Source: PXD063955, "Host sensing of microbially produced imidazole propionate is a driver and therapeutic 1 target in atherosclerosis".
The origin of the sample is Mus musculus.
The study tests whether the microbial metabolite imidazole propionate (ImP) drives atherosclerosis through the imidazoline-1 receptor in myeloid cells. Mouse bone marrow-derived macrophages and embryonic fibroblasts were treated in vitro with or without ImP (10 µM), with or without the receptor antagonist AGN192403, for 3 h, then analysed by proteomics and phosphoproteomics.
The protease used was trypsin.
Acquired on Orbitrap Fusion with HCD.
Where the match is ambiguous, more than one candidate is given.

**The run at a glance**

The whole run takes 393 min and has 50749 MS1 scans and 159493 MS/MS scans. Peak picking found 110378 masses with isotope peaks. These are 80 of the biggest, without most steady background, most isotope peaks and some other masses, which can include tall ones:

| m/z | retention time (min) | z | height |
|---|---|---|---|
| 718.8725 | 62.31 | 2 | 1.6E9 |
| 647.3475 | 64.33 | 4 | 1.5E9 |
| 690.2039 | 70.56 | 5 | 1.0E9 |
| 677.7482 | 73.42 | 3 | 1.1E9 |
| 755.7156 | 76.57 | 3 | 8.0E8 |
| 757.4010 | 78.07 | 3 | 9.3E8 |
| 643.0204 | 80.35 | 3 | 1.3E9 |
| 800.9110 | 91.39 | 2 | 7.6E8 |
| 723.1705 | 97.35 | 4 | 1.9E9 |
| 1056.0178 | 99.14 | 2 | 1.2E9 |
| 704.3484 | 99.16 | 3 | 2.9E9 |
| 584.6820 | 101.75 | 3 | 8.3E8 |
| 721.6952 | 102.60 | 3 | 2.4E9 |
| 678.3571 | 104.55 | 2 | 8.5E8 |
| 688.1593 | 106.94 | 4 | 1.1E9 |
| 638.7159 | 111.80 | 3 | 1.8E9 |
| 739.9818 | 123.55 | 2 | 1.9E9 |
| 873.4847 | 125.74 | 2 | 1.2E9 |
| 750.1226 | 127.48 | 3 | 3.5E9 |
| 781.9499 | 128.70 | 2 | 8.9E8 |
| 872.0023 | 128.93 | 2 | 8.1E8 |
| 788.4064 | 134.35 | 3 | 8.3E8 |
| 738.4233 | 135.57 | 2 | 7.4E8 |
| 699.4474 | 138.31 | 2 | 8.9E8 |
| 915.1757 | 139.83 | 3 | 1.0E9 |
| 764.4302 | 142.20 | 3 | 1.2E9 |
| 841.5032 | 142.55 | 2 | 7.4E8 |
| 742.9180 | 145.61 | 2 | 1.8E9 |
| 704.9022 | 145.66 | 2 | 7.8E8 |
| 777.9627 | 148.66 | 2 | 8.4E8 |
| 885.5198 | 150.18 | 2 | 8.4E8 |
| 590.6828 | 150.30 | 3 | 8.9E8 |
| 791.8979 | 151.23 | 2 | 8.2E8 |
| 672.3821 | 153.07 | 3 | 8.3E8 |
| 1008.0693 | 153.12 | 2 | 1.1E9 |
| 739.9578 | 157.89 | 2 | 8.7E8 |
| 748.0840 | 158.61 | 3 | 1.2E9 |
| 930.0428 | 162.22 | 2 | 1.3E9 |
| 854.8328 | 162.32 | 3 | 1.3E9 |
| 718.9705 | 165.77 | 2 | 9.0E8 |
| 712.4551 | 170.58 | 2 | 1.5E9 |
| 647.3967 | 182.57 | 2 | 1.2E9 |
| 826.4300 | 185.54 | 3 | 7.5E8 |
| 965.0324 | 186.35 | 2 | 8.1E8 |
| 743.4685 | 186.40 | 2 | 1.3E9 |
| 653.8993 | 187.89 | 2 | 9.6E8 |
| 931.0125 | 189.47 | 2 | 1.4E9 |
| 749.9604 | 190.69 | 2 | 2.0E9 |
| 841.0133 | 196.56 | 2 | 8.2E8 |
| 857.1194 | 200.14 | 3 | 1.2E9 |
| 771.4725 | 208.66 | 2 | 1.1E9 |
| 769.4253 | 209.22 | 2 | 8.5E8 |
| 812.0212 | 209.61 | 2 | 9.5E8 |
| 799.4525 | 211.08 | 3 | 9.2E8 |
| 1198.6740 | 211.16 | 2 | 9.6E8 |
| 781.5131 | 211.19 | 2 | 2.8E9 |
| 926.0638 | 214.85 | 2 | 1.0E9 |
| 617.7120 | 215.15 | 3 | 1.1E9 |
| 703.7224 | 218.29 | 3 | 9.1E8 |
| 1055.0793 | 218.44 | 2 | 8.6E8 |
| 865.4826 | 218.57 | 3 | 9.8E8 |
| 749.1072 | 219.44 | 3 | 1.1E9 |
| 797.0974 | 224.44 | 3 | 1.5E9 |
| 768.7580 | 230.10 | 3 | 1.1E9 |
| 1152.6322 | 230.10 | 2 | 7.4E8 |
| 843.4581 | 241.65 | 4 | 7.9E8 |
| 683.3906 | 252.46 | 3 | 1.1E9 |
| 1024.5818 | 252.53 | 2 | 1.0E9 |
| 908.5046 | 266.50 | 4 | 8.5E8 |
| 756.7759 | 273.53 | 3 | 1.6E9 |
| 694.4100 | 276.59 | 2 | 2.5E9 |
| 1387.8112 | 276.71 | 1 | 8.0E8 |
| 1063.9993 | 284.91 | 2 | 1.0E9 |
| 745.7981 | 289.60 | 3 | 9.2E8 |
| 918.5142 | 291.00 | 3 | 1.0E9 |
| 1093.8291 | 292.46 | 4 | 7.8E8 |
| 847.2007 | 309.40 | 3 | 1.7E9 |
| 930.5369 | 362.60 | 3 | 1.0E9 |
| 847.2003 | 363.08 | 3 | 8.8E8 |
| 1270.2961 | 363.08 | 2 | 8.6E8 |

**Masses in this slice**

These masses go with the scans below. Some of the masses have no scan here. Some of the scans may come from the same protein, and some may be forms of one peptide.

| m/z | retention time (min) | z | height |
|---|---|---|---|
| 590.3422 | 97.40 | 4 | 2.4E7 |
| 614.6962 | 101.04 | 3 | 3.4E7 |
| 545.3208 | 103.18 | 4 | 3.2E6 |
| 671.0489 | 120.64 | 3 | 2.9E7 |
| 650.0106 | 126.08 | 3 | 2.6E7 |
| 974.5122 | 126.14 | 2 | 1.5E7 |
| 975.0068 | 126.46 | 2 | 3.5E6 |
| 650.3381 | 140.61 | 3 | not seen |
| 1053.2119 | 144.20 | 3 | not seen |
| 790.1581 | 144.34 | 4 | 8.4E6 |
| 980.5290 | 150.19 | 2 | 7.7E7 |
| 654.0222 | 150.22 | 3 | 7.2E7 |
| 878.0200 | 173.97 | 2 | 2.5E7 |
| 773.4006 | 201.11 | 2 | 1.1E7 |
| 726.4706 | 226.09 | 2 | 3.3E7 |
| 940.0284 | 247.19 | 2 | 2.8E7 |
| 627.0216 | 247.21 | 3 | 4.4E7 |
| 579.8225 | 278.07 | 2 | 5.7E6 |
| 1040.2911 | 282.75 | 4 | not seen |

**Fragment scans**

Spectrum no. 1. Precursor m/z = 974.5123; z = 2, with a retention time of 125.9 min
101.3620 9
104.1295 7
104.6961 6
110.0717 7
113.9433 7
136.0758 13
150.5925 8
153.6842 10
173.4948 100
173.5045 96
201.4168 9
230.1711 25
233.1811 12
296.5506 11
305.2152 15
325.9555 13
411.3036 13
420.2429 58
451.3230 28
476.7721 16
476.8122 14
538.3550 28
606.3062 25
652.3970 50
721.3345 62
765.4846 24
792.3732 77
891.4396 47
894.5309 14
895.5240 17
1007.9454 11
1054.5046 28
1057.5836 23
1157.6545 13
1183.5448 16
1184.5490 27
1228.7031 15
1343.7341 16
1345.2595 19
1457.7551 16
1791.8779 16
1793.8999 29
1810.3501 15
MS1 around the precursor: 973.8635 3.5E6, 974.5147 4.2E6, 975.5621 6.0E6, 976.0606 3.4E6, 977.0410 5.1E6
Explained peaks: 451.3230 is y1 | 538.3550 is y2 | 652.3970 is y3 | 765.4846 is y4 | 894.5309 is y5 | 1057.5836 is y6 | 1457.7551 is y10 | 420.2429 is b1 | 606.3062 is b3 | 721.3345 is b4 | 792.3732 is b5 | 891.4396 is b6 | 1054.5046 is b7 | 1183.5448 is b8 | 136.0758 is Y immonium | 305.2152 is whole tag
Best match: [TMTpro]-DADDAVYELNSK[TMTpro]
Probability: 99%
Protein: Serine/arginine-rich splicing factor 6 (Srsf6, Q3TWW8)

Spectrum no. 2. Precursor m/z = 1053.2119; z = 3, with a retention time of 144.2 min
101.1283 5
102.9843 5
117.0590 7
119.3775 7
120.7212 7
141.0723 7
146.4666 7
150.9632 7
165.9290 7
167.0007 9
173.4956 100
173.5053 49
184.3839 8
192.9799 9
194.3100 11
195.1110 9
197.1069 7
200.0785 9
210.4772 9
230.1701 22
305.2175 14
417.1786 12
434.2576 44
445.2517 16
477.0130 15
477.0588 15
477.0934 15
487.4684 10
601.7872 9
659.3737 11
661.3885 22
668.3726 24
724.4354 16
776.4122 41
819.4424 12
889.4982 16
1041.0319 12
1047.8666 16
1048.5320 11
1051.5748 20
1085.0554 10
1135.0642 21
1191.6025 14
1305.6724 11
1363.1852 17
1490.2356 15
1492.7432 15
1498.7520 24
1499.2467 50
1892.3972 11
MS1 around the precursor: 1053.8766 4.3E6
Explained peaks: 724.4354 is y3 | 1051.5748 is y6 | 668.3726 is y8^2 | 1041.0319 is y15^2 | 1135.0642 is y17^2 | 1191.6025 is y18^2 | 434.2576 is b1 | 661.3885 is b3 | 776.4122 is b4 | 889.4982 is b5 | 659.3737 is y8-H2O^2 | 305.2175 is whole tag
Best match: [TMTpro]-EVQDITSSEVETAEQRPTESWK[TMTpro]
Probability: 90%
Protein: Phostensin (Ppp1r18, Q8BQ30)

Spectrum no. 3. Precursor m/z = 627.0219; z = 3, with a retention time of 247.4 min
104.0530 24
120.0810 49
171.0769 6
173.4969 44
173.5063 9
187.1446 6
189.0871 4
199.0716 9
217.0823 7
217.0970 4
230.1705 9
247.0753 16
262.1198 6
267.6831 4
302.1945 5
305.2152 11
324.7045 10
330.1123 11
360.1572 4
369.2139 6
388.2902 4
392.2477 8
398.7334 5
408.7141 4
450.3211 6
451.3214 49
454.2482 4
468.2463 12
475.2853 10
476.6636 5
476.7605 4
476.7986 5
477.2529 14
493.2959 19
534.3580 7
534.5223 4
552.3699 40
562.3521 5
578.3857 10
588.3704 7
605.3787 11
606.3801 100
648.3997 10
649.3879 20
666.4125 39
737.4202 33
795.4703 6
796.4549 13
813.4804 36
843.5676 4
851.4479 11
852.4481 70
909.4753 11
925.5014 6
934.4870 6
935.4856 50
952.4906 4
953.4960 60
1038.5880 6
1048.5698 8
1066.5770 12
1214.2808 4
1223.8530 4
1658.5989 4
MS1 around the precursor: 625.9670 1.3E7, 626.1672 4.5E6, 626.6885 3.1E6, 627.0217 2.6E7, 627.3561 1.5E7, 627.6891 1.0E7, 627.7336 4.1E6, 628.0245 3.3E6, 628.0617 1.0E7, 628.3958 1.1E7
Explained peaks: 451.3214 is y1 | 552.3699 is y2 | 666.4125 is y3 | 813.4804 is y4 | 392.2477 is b1 | 493.2959 is b2 | 606.3801 is b3 | 737.4202 is b4 | 852.4481 is b5 | 953.4960 is b6 | 1066.5770 is b7 | 534.3580 is y2-H2O | 267.6831 is y2-H2O^2 | 648.3997 is y3-H2O | 649.3879 is y3-NH3 | 324.7045 is y3-H2O^2 | 795.4703 is y4-H2O | 796.4549 is y4-NH3 | 398.7334 is y4-NH3^2 | 475.2853 is b2-H2O | 588.3704 is b3-H2O | 935.4856 is b6-H2O | 1048.5698 is b7-H2O | 578.3857 is a3 | 925.5014 is a6 | 1038.5880 is a7 | 189.0871 is internal DT-CO | 199.0716 is internal DT-H2O | 217.0823 is internal DT | 247.0753 is internal MD | 262.1198 is internal FN | 360.1572 is internal LMD | 104.0530 is M immonium | 120.0810 is F immonium | 305.2152 is whole tag
Best match: [TMTpro]-STLMDTLFNTK[TMTpro]
Probability: 99%
Protein: Septin-11 (Septin11, Q8C1B7) (or a close relative)

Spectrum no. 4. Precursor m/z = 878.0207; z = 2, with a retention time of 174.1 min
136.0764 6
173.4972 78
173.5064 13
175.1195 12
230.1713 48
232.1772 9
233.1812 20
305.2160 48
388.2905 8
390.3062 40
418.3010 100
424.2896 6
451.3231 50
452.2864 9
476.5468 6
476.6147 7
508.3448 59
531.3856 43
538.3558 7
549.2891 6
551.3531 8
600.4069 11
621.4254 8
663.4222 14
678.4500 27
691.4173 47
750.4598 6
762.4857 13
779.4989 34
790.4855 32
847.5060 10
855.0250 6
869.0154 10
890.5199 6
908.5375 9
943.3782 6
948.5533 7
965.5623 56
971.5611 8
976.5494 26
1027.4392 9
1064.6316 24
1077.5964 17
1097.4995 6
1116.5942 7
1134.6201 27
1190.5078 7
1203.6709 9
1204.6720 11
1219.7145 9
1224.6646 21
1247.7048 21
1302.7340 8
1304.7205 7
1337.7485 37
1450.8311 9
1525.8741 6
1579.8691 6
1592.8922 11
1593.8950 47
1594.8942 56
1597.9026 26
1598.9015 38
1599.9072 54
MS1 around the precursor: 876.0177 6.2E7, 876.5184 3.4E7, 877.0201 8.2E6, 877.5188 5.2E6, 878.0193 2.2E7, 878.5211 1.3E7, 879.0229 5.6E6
Explained peaks: 451.3231 is y1 | 508.3448 is y2 | 621.4254 is y3 | 678.4500 is y4 | 779.4989 is y5 | 908.5375 is y6 | 965.5623 is y7 | 1064.6316 is y8 | 1224.6646 is y9 | 1337.7485 is y10 | 418.3010 is b1 | 531.3856 is b2 | 691.4173 is b3 | 790.4855 is b4 | 847.5060 is b5 | 976.5494 is b6 | 1077.5964 is b7 | 1134.6201 is b8 | 1247.7048 is b9 | 1304.7205 is b10 | 390.3062 is a1 | 663.4222 is a3 | 762.4857 is a4 | 948.5533 is a6 | 1219.7145 is a9 | 869.0154 is precursor-H2O^2 | 305.2160 is whole tag
Best match: [TMTpro]-ILC[Carbamidomethyl]VGETGIGK[TMTpro]
Probability: 50%
Next best: [TMTpro]-ILC[Carbamidomethyl]VGETGLGK[TMTpro] 50%
Protein: Septin-11 (Septin11, Q8C1B7) (or a close relative)

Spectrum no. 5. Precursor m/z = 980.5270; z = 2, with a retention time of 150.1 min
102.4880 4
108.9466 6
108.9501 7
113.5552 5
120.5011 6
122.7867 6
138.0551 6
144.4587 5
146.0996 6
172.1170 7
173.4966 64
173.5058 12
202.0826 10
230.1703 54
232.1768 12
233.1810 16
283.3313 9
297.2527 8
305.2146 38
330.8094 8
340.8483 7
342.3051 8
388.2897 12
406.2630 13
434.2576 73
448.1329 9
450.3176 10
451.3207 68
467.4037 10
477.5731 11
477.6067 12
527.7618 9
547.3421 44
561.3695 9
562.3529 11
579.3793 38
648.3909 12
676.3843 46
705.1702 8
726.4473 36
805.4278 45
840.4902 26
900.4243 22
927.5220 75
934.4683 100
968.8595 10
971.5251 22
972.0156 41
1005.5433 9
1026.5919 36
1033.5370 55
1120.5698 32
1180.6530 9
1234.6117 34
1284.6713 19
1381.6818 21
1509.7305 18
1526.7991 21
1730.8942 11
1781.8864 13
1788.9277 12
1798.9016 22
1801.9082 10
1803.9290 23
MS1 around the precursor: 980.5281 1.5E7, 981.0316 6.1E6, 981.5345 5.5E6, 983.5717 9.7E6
Explained peaks: 451.3207 is y1 | 579.3793 is y2 | 726.4473 is y3 | 840.4902 is y4 | 927.5220 is y5 | 1026.5919 is y6 | 1284.6713 is y8 | 1526.7991 is y10 | 434.2576 is b1 | 547.3421 is b2 | 676.3843 is b3 | 805.4278 is b4 | 934.4683 is b5 | 1033.5370 is b6 | 1120.5698 is b7 | 1234.6117 is b8 | 1381.6818 is b9 | 1509.7305 is b10 | 561.3695 is y2-H2O | 562.3529 is y2-NH3 | 406.2630 is a1 | 648.3909 is a3 | 1005.5433 is a6 | 971.5251 is precursor-H2O^2 | 972.0156 is precursor-NH3^2 | 202.0826 is internal SN | 305.2146 is whole tag
Best match: [TMTpro]-ELEEEVSNFQK[TMTpro]
Probability: 99%
Protein: Septin-11 (Septin11, Q8C1B7)

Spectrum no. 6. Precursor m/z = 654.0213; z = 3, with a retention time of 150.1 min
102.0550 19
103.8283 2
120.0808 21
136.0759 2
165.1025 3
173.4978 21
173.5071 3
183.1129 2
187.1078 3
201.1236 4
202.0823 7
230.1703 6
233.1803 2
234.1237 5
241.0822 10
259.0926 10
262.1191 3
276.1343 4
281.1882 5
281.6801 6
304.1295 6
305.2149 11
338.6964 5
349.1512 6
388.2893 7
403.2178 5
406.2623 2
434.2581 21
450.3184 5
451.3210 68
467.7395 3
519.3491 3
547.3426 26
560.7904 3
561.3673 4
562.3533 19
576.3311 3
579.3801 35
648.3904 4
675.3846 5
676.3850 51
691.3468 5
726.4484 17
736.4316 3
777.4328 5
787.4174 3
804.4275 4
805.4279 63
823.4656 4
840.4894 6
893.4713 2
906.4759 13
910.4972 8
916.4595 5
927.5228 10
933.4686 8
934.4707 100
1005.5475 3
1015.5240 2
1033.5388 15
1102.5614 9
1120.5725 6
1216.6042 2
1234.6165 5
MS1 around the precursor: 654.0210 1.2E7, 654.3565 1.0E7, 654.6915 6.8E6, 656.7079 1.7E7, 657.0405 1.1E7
Same neutral mass as scan 5, in a different charge state and at about the same time. Recurring here: scan 5's b6, b7, b8, y1, y2, y3, y4 and y5.
Explained peaks: 451.3210 is y1 | 579.3801 is y2 | 726.4484 is y3 | 840.4894 is y4 | 927.5228 is y5 | 434.2581 is b1 | 547.3426 is b2 | 676.3850 is b3 | 805.4279 is b4 | 934.4707 is b5 | 1033.5388 is b6 | 1120.5725 is b7 | 1234.6165 is b8 | 561.3673 is y2-H2O | 562.3533 is y2-NH3 | 281.6801 is y2-NH3^2 | 823.4656 is y4-NH3 | 910.4972 is y5-NH3 | 787.4174 is b4-H2O | 916.4595 is b5-H2O | 1015.5240 is b6-H2O | 1102.5614 is b7-H2O | 1216.6042 is b8-H2O | 406.2623 is a1 | 519.3491 is a2 | 648.3904 is a3 | 777.4328 is a4 | 906.4759 is a5 | 1005.5475 is a6 | 187.1078 is internal VS | 202.0823 is internal SN | 234.1237 is internal NF-CO | 241.0822 is internal EE-H2O | 259.0926 is internal EE | 262.1191 is internal NF | 276.1343 is internal FQ | 349.1512 is internal SNF | 102.0550 is E immonium | 120.0808 is F immonium | 305.2149 is whole tag
Best match: [TMTpro]-ELEEEVSNFQK[TMTpro]
Probability: 99%
Protein: Septin-11 (Septin11, Q8C1B7)

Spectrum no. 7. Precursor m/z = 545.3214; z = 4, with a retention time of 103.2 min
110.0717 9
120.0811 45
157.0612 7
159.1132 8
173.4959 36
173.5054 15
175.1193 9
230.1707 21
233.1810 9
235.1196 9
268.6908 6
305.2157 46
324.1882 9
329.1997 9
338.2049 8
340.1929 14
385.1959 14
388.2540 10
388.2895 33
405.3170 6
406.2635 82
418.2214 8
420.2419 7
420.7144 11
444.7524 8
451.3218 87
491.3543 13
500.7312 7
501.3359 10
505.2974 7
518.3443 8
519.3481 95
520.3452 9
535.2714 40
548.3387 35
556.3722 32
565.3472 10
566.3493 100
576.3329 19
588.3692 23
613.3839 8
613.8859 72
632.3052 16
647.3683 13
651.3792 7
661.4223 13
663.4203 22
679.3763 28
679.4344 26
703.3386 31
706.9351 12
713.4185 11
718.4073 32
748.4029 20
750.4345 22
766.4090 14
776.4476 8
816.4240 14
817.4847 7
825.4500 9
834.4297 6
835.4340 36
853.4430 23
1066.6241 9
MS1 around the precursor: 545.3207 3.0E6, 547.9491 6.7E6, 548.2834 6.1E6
Explained peaks: 451.3218 is y1 | 566.3493 is y2 | 679.4344 is y3 | 556.3722 is y4^2 | 613.8859 is y5^2 | 663.4203 is y6^2 | 706.9351 is y7^2 | 406.2635 is b1 | 519.3481 is b2 | 679.3763 is b3 | 766.4090 is b4 | 853.4430 is b5 | 548.3387 is y2-H2O | 661.4223 is y3-H2O | 501.3359 is b2-H2O | 748.4029 is b4-H2O | 835.4340 is b5-H2O | 491.3543 is a2 | 651.3792 is a3 | 825.4500 is a5 | 776.4476 is internal DK[TMTpro]LD | 305.2157 is whole tag
Best match: [TMTpro]-TIC[Carbamidomethyl]SSVDK[TMTpro]LDK[TMTpro]
Probability: 99%
Protein: Histidine--tRNA ligase, cytoplasmic (Hars1, Q61035)

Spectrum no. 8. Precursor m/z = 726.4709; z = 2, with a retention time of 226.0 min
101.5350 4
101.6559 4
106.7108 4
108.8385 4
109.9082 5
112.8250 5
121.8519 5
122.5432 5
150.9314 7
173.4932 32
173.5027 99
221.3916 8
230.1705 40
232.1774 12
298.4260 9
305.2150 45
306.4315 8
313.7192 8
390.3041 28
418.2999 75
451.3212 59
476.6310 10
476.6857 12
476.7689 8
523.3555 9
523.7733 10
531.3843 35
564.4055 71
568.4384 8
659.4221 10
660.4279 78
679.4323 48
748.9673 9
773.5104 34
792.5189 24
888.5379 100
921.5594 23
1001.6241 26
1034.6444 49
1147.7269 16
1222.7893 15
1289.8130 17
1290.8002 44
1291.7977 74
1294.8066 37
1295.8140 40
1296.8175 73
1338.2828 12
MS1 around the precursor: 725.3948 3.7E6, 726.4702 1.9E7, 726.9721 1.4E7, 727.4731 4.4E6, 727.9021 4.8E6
Explained peaks: 451.3212 is y1 | 564.4055 is y2 | 679.4323 is y3 | 792.5189 is y4 | 921.5594 is y5 | 1034.6444 is y6 | 418.2999 is b1 | 531.3843 is b2 | 660.4279 is b3 | 773.5104 is b4 | 888.5379 is b5 | 1001.6241 is b6 | 390.3041 is a1 | 305.2150 is whole tag
Best match: [TMTpro]-LLEIDLK[TMTpro]
Probability: 99%
Protein: Serine/arginine-rich splicing factor 6 (Srsf6, Q3TWW8)

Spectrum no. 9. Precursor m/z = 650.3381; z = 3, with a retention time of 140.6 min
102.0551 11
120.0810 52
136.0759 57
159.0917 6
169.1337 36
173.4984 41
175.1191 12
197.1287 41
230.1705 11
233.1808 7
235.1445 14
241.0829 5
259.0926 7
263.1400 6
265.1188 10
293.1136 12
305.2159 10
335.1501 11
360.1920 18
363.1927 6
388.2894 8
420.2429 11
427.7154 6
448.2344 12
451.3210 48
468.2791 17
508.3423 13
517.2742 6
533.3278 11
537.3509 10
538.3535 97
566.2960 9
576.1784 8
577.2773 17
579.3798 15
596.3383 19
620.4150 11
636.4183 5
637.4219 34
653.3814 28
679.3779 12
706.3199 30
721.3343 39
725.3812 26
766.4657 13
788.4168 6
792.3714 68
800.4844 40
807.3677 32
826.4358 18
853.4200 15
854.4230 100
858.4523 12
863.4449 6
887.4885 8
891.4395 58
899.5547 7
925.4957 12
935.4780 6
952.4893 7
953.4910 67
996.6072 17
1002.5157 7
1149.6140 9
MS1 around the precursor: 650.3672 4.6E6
Against scan 1, this peptide measures about 0.98 Da heavier. The peaks in common include that scan's b1, b4, b5, b6, y1 and y2. Shifted by that mass: scan 1's y3 to 653.3814, y4 to 766.4657.
Explained peaks: 451.3210 is y1 | 538.3535 is y2 | 653.3814 is y3 | 766.4657 is y4 | 420.2429 is b1 | 721.3343 is b4 | 792.3714 is b5 | 891.4395 is b6 | 863.4449 is a6 | 102.0551 is E immonium | 136.0759 is Y immonium | 305.2159 is whole tag
Best match: [TMTpro]-DADDAVYELN[Deamidated]SK[TMTpro]
Probability: 99%
Protein: Serine/arginine-rich splicing factor 6 (Srsf6, Q3TWW8)

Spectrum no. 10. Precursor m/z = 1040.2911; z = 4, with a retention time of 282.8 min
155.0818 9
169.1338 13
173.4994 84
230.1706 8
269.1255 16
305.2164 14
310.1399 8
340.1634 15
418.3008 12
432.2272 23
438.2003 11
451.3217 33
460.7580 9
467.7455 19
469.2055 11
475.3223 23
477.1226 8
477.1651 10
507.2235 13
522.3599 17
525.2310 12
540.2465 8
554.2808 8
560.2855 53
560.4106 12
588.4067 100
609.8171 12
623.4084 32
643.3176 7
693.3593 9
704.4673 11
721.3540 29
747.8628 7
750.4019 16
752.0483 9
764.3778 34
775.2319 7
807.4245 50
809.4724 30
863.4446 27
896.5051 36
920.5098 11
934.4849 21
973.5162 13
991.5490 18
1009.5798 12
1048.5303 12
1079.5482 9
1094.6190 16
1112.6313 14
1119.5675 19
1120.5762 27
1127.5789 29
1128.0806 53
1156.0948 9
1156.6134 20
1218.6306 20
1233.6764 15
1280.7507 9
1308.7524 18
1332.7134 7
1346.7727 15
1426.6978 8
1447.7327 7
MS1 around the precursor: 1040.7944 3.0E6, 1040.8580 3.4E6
Explained peaks: 554.2808 is y4 | 750.4019 is y6 | 807.4245 is y7 | 920.5098 is y8 | 460.7580 is y8^2 | 991.5490 is y9 | 1233.6764 is y11 | 1127.5789 is y21^2 | 752.0483 is y21^3 | 1156.0948 is y22^2 | 418.3008 is b1 | 475.3223 is b2 | 588.4067 is b3 | 1112.6313 is b9 | 1308.7524 is b11 | 1094.6190 is b9-H2O | 560.4106 is a3 | 1280.7507 is a11 | 269.1255 is internal PGN | 310.1399 is internal PPD | 340.1634 is internal PGNA | 438.2003 is internal PPGEG | 469.2055 is internal PGNAE | 525.2310 is internal PPGEGS | 540.2465 is internal PGNAEA | 305.2164 is whole tag | 1128.0806 is y21^2+i
Best match: [TMTpro]-LGLPPGEGSPVPGNAEAGPPDPDESAVLLEAIGPVHQNR
Probability: 90%
Protein: Phostensin (Ppp1r18, Q8BQ30)
Likely co-fragmented peptide: [TMTpro]-AEGSDVANAVLDGADC[Carbamidomethyl]IM[Oxidation]LSGETAK[TMTpro], charge 3, m/z 1040.19; its peaks: 451.3217 is y1 | 522.3599 is y2 | 623.4084 is y3 | 764.3778 is b5 | 809.4724 is y5 | 863.4446 is b6 | 896.5051 is y6 | 934.4849 is b7 | 1048.5303 is b8 | 1119.5675 is b9 | 1218.6306 is b10

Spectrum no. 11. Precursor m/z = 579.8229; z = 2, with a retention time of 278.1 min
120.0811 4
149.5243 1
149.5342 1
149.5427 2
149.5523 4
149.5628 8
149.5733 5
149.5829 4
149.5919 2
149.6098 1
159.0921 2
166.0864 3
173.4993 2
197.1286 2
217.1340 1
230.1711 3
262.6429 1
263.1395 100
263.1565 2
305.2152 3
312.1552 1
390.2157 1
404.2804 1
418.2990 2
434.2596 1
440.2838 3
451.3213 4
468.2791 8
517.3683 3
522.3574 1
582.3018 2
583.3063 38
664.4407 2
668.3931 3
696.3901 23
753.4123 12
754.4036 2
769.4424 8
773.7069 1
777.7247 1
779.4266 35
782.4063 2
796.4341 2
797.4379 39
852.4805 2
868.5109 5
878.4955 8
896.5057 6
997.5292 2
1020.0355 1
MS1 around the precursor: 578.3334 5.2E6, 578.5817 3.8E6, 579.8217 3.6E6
Explained peaks: 166.0864 is y1 | 263.1395 is y2 | 468.2791 is b1 | 583.3063 is b2 | 696.3901 is b3 | 797.4379 is b4 | 896.5057 is b5 | 779.4266 is b4-H2O | 878.4955 is b5-H2O | 440.2838 is a1 | 668.3931 is a3 | 769.4424 is a4 | 868.5109 is a5 | 197.1286 is internal VP | 120.0811 is F immonium | 305.2152 is whole tag
Best match: [TMTpro]-YDLTVPF
Probability: 99%
Protein: Histidine--tRNA ligase, cytoplasmic (Hars1, Q61035) (or a close relative)

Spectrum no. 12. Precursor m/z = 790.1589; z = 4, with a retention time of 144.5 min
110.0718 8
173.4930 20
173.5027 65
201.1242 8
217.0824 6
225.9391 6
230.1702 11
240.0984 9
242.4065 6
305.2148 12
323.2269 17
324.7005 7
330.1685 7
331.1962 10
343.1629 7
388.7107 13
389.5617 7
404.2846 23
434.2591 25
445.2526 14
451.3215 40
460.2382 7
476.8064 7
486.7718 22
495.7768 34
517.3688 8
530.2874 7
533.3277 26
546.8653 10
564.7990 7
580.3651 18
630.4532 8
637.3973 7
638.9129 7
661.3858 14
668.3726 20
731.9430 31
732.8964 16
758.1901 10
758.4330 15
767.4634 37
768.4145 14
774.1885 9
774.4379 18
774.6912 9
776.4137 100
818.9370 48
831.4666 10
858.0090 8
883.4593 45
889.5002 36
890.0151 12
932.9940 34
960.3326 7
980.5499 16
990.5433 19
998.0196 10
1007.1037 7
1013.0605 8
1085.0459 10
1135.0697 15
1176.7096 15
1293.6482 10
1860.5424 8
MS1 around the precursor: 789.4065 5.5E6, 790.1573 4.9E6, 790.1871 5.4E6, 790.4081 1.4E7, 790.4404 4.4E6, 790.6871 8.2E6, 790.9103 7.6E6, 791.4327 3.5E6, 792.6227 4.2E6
The same neutral mass as scan 2, in a different charge state and at about the same time. Shared peaks include that scan's b1, b3, b4, b5, y8^2 and y17^2.
Explained peaks: 451.3215 is y1 | 637.3973 is y2 | 668.3726 is y8^2 | 732.8964 is y9^2 | 768.4145 is y10^2 | 818.9370 is y11^2 | 883.4593 is y12^2 | 932.9940 is y13^2 | 1135.0697 is y17^2 | 434.2591 is b1 | 533.3277 is b2 | 661.3858 is b3 | 776.4137 is b4 | 889.5002 is b5 | 990.5433 is b6 | 1293.6482 is b9 | 217.0824 is internal SE | 330.1685 is internal DIT | 343.1629 is internal VQD | 305.2148 is whole tag
Best match: [TMTpro]-EVQDITSSEVETAEQRPTESWK[TMTpro]
Probability: 99%
Protein: Phostensin (Ppp1r18, Q8BQ30)

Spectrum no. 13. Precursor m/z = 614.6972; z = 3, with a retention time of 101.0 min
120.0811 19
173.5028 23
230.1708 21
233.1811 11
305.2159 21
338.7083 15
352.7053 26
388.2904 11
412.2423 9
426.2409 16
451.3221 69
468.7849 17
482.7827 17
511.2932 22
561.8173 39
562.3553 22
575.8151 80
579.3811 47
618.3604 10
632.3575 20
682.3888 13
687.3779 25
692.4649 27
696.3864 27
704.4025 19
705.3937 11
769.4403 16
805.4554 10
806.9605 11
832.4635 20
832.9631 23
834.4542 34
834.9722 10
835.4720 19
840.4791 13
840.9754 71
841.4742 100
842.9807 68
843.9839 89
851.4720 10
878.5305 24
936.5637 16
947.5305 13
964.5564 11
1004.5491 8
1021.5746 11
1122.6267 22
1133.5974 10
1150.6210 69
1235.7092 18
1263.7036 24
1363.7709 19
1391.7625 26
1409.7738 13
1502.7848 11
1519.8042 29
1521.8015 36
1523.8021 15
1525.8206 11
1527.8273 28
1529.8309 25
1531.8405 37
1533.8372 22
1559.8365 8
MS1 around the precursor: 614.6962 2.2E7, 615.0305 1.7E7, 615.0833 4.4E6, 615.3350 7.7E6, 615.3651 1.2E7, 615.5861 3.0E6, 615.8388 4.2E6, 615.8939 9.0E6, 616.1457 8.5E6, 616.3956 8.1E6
Explained peaks: 451.3221 is y1 | 579.3811 is y2 | 692.4649 is y3 | 878.5305 is y5 | 704.4025 is b3 | 352.7053 is b3^2 | 851.4720 is b4 | 426.2409 is b4^2 | 964.5564 is b5 | 482.7827 is b5^2 | 1021.5746 is b6 | 511.2932 is b6^2 | 1150.6210 is b7 | 575.8151 is b7^2 | 1263.7036 is b8 | 632.3575 is b8^2 | 1391.7625 is b9 | 696.3864 is b9^2 | 562.3553 is y2-NH3 | 1363.7709 is y9-H2O | 682.3888 is y9-H2O^2 | 687.3779 is b3-NH3 | 947.5305 is b5-NH3 | 1004.5491 is b6-NH3 | 1133.5974 is b7-NH3 | 936.5637 is a5 | 1122.6267 is a7 | 1235.7092 is a8 | 120.0811 is F immonium | 305.2159 is whole tag
Best match: [TMTpro]-RNEFLGELQK[TMTpro]
Probability: 99%
Protein: Septin-11 (Septin11, Q8C1B7) (or a close relative)

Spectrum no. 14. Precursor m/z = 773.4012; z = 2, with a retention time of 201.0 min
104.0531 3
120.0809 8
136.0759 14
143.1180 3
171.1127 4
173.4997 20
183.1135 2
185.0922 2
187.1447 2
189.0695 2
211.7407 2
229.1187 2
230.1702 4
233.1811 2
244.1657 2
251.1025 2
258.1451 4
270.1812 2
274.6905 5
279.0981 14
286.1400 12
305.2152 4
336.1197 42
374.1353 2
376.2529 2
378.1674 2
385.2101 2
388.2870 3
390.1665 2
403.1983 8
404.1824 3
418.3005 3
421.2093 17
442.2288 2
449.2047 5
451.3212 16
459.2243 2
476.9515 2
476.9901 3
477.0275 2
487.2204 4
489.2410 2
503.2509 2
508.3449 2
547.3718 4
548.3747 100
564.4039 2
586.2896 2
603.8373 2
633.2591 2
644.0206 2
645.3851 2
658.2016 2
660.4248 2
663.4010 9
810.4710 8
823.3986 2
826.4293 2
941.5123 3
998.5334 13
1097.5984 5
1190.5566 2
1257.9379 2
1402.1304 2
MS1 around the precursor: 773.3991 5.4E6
Explained peaks: 451.3212 is y1 | 548.3747 is y2 | 663.4010 is y3 | 810.4710 is y4 | 941.5123 is y5 | 998.5334 is y6 | 1097.5984 is y7 | 279.0981 is b2 | 336.1197 is b3 | 449.2047 is b4 | 645.3851 is y3-H2O | 251.1025 is a2 | 421.2093 is a4 | 143.1180 is internal GL-CO | 171.1127 is internal GL | 189.0695 is internal GM | 270.1812 is internal GLV | 286.1400 is internal DGL | 385.2101 is internal DGLV | 104.0531 is M immonium | 120.0809 is F immonium | 136.0759 is Y immonium | 305.2152 is whole tag
Best match: YDGLVGMFDPK[TMTpro]
Probability: 99%
Protein: Histidine--tRNA ligase, cytoplasmic (Hars1, Q61035)

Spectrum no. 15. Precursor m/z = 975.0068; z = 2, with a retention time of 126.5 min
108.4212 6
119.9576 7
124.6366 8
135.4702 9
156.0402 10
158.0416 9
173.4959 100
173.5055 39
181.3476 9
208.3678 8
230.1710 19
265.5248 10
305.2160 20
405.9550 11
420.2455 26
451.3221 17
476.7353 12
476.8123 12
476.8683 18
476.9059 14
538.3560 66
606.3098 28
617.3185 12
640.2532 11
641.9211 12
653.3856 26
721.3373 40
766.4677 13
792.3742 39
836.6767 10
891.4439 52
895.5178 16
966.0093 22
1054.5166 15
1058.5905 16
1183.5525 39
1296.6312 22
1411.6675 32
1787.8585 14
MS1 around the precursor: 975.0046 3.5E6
The same neutral mass as scan 9, at another charge, but 14 min earlier. The peaks in common include scan 9's b1, b4, b5, b6, y1, y2, y3 and y4.
Explained peaks: 451.3221 is y1 | 538.3560 is y2 | 653.3856 is y3 | 766.4677 is y4 | 895.5178 is y5 | 420.2455 is b1 | 606.3098 is b3 | 721.3373 is b4 | 792.3742 is b5 | 891.4439 is b6 | 1054.5166 is b7 | 1183.5525 is b8 | 1296.6312 is b9 | 1411.6675 is b10 | 966.0093 is precursor-H2O^2 | 305.2160 is whole tag
Best match: [TMTpro]-DADDAVYELN[Deamidated]SK[TMTpro]
Probability: 99%
Protein: Serine/arginine-rich splicing factor 6 (Srsf6, Q3TWW8)

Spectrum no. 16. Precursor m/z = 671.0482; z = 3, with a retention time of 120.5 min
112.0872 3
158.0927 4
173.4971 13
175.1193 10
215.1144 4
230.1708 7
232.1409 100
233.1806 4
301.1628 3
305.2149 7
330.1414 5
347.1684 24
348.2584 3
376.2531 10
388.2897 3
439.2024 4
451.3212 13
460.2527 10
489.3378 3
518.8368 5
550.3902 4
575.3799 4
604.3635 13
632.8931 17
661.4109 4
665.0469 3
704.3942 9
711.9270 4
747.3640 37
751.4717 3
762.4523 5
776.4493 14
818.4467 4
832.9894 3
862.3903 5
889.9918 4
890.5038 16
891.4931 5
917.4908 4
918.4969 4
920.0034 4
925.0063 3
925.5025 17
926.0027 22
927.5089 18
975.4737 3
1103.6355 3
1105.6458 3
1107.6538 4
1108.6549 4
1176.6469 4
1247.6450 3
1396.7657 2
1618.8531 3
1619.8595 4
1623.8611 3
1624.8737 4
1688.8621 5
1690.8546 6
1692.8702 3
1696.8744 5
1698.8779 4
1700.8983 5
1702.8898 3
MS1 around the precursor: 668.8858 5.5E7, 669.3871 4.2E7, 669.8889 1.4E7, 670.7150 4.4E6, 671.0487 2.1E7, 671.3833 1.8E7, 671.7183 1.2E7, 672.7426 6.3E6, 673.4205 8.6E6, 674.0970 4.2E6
Explained peaks: 175.1193 is y1 | 232.1409 is y2 | 347.1684 is y3 | 460.2527 is y4 | 747.3640 is y7 | 862.3903 is y8 | 975.4737 is y9 | 704.3942 is y10^2 | 818.4467 is y12^2 | 376.2531 is b1 | 489.3378 is b2 | 604.3635 is b3 | 518.8368 is b4^2 | 575.3799 is b5^2 | 632.8931 is b6^2 | 711.9270 is b8^2 | 776.4493 is b9^2 | 832.9894 is b10^2 | 890.5038 is b11^2 | 158.0927 is y1-NH3 | 215.1144 is y2-NH3 | 330.1414 is y3-NH3 | 1618.8531 is y12-NH3 | 348.2584 is a1 | 665.0469 is precursor-H2O^3 | 112.0872 is R-NH3 immonium | 305.2149 is whole tag | 1619.8595 is y12-NH3+i
Best match: [TMTpro]-ALDK[TMTpro]LDGTEIN[Deamidated]GR
Probability: 99%
Protein: Serine/arginine-rich splicing factor 6 (Srsf6, Q3TWW8)

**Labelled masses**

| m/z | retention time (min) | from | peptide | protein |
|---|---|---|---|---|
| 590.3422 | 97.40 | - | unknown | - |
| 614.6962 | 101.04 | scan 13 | [TMTpro]-RNEFLGELQK[TMTpro] | Septin11 (or a close relative) |
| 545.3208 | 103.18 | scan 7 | [TMTpro]-TIC[Carbamidomethyl]SSVDK[TMTpro]LDK[TMTpro] | Hars1 |
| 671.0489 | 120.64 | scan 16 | [TMTpro]-ALDK[TMTpro]LDGTEIN[Deamidated]GR | Srsf6 |
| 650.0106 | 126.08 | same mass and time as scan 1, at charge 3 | [TMTpro]-DADDAVYELNSK[TMTpro] | Srsf6 |
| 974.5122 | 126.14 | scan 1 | [TMTpro]-DADDAVYELNSK[TMTpro] | Srsf6 |
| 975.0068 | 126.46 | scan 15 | [TMTpro]-DADDAVYELN[Deamidated]SK[TMTpro] | Srsf6 |
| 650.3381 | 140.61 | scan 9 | [TMTpro]-DADDAVYELN[Deamidated]SK[TMTpro] | Srsf6 |
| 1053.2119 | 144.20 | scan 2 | [TMTpro]-EVQDITSSEVETAEQRPTESWK[TMTpro] | Ppp1r18 |
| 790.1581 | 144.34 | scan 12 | [TMTpro]-EVQDITSSEVETAEQRPTESWK[TMTpro] | Ppp1r18 |
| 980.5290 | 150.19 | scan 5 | [TMTpro]-ELEEEVSNFQK[TMTpro] | Septin11 |
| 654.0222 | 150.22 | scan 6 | [TMTpro]-ELEEEVSNFQK[TMTpro] | Septin11 |
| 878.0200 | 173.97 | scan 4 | [TMTpro]-ILC[Carbamidomethyl]VGETGIGK[TMTpro] (I or L uncertain) | Septin11 (or a close relative) |
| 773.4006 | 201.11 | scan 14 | YDGLVGMFDPK[TMTpro] | Hars1 |
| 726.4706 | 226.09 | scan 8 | [TMTpro]-LLEIDLK[TMTpro] | Srsf6 |
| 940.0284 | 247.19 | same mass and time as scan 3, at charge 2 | [TMTpro]-STLMDTLFNTK[TMTpro] | Septin11 (or a close relative) |
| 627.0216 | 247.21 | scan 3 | [TMTpro]-STLMDTLFNTK[TMTpro] | Septin11 (or a close relative) |
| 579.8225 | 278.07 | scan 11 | [TMTpro]-YDLTVPF | Hars1 (or a close relative) |
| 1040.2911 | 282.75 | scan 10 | [TMTpro]-LGLPPGEGSPVPGNAEAGPPDPDESAVLLEAIGPVHQNR | Ppp1r18 |

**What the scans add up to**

- Scans 1, 8, 9, 15 and 16: 3 peptides of Serine/arginine-rich splicing factor 6 (Srsf6, Q3TWW8). These scans cover residues 28-34, 47-58 and 162-174 of its 339 residues.
- Scans 2, 10 and 12: 2 peptides of Phostensin (Ppp1r18, Q8BQ30). These scans cover residues 51-89 and 293-314 of its 594 residues.
- Scans 3, 4, 5, 6 and 13: 4 peptides of Septin-11 (Septin11, Q8C1B7). These scans cover residues 44-65, 327-336 and 387-397 of its 431 residues. 3 of the peptides could also come from a close relative.
- Scans 7, 11 and 14: 3 peptides of Histidine--tRNA ligase, cytoplasmic (Hars1, Q61035). These scans cover residues 129-135, 233-243 and 363-373 of its 509 residues. 1 of the peptides could also come from a close relative.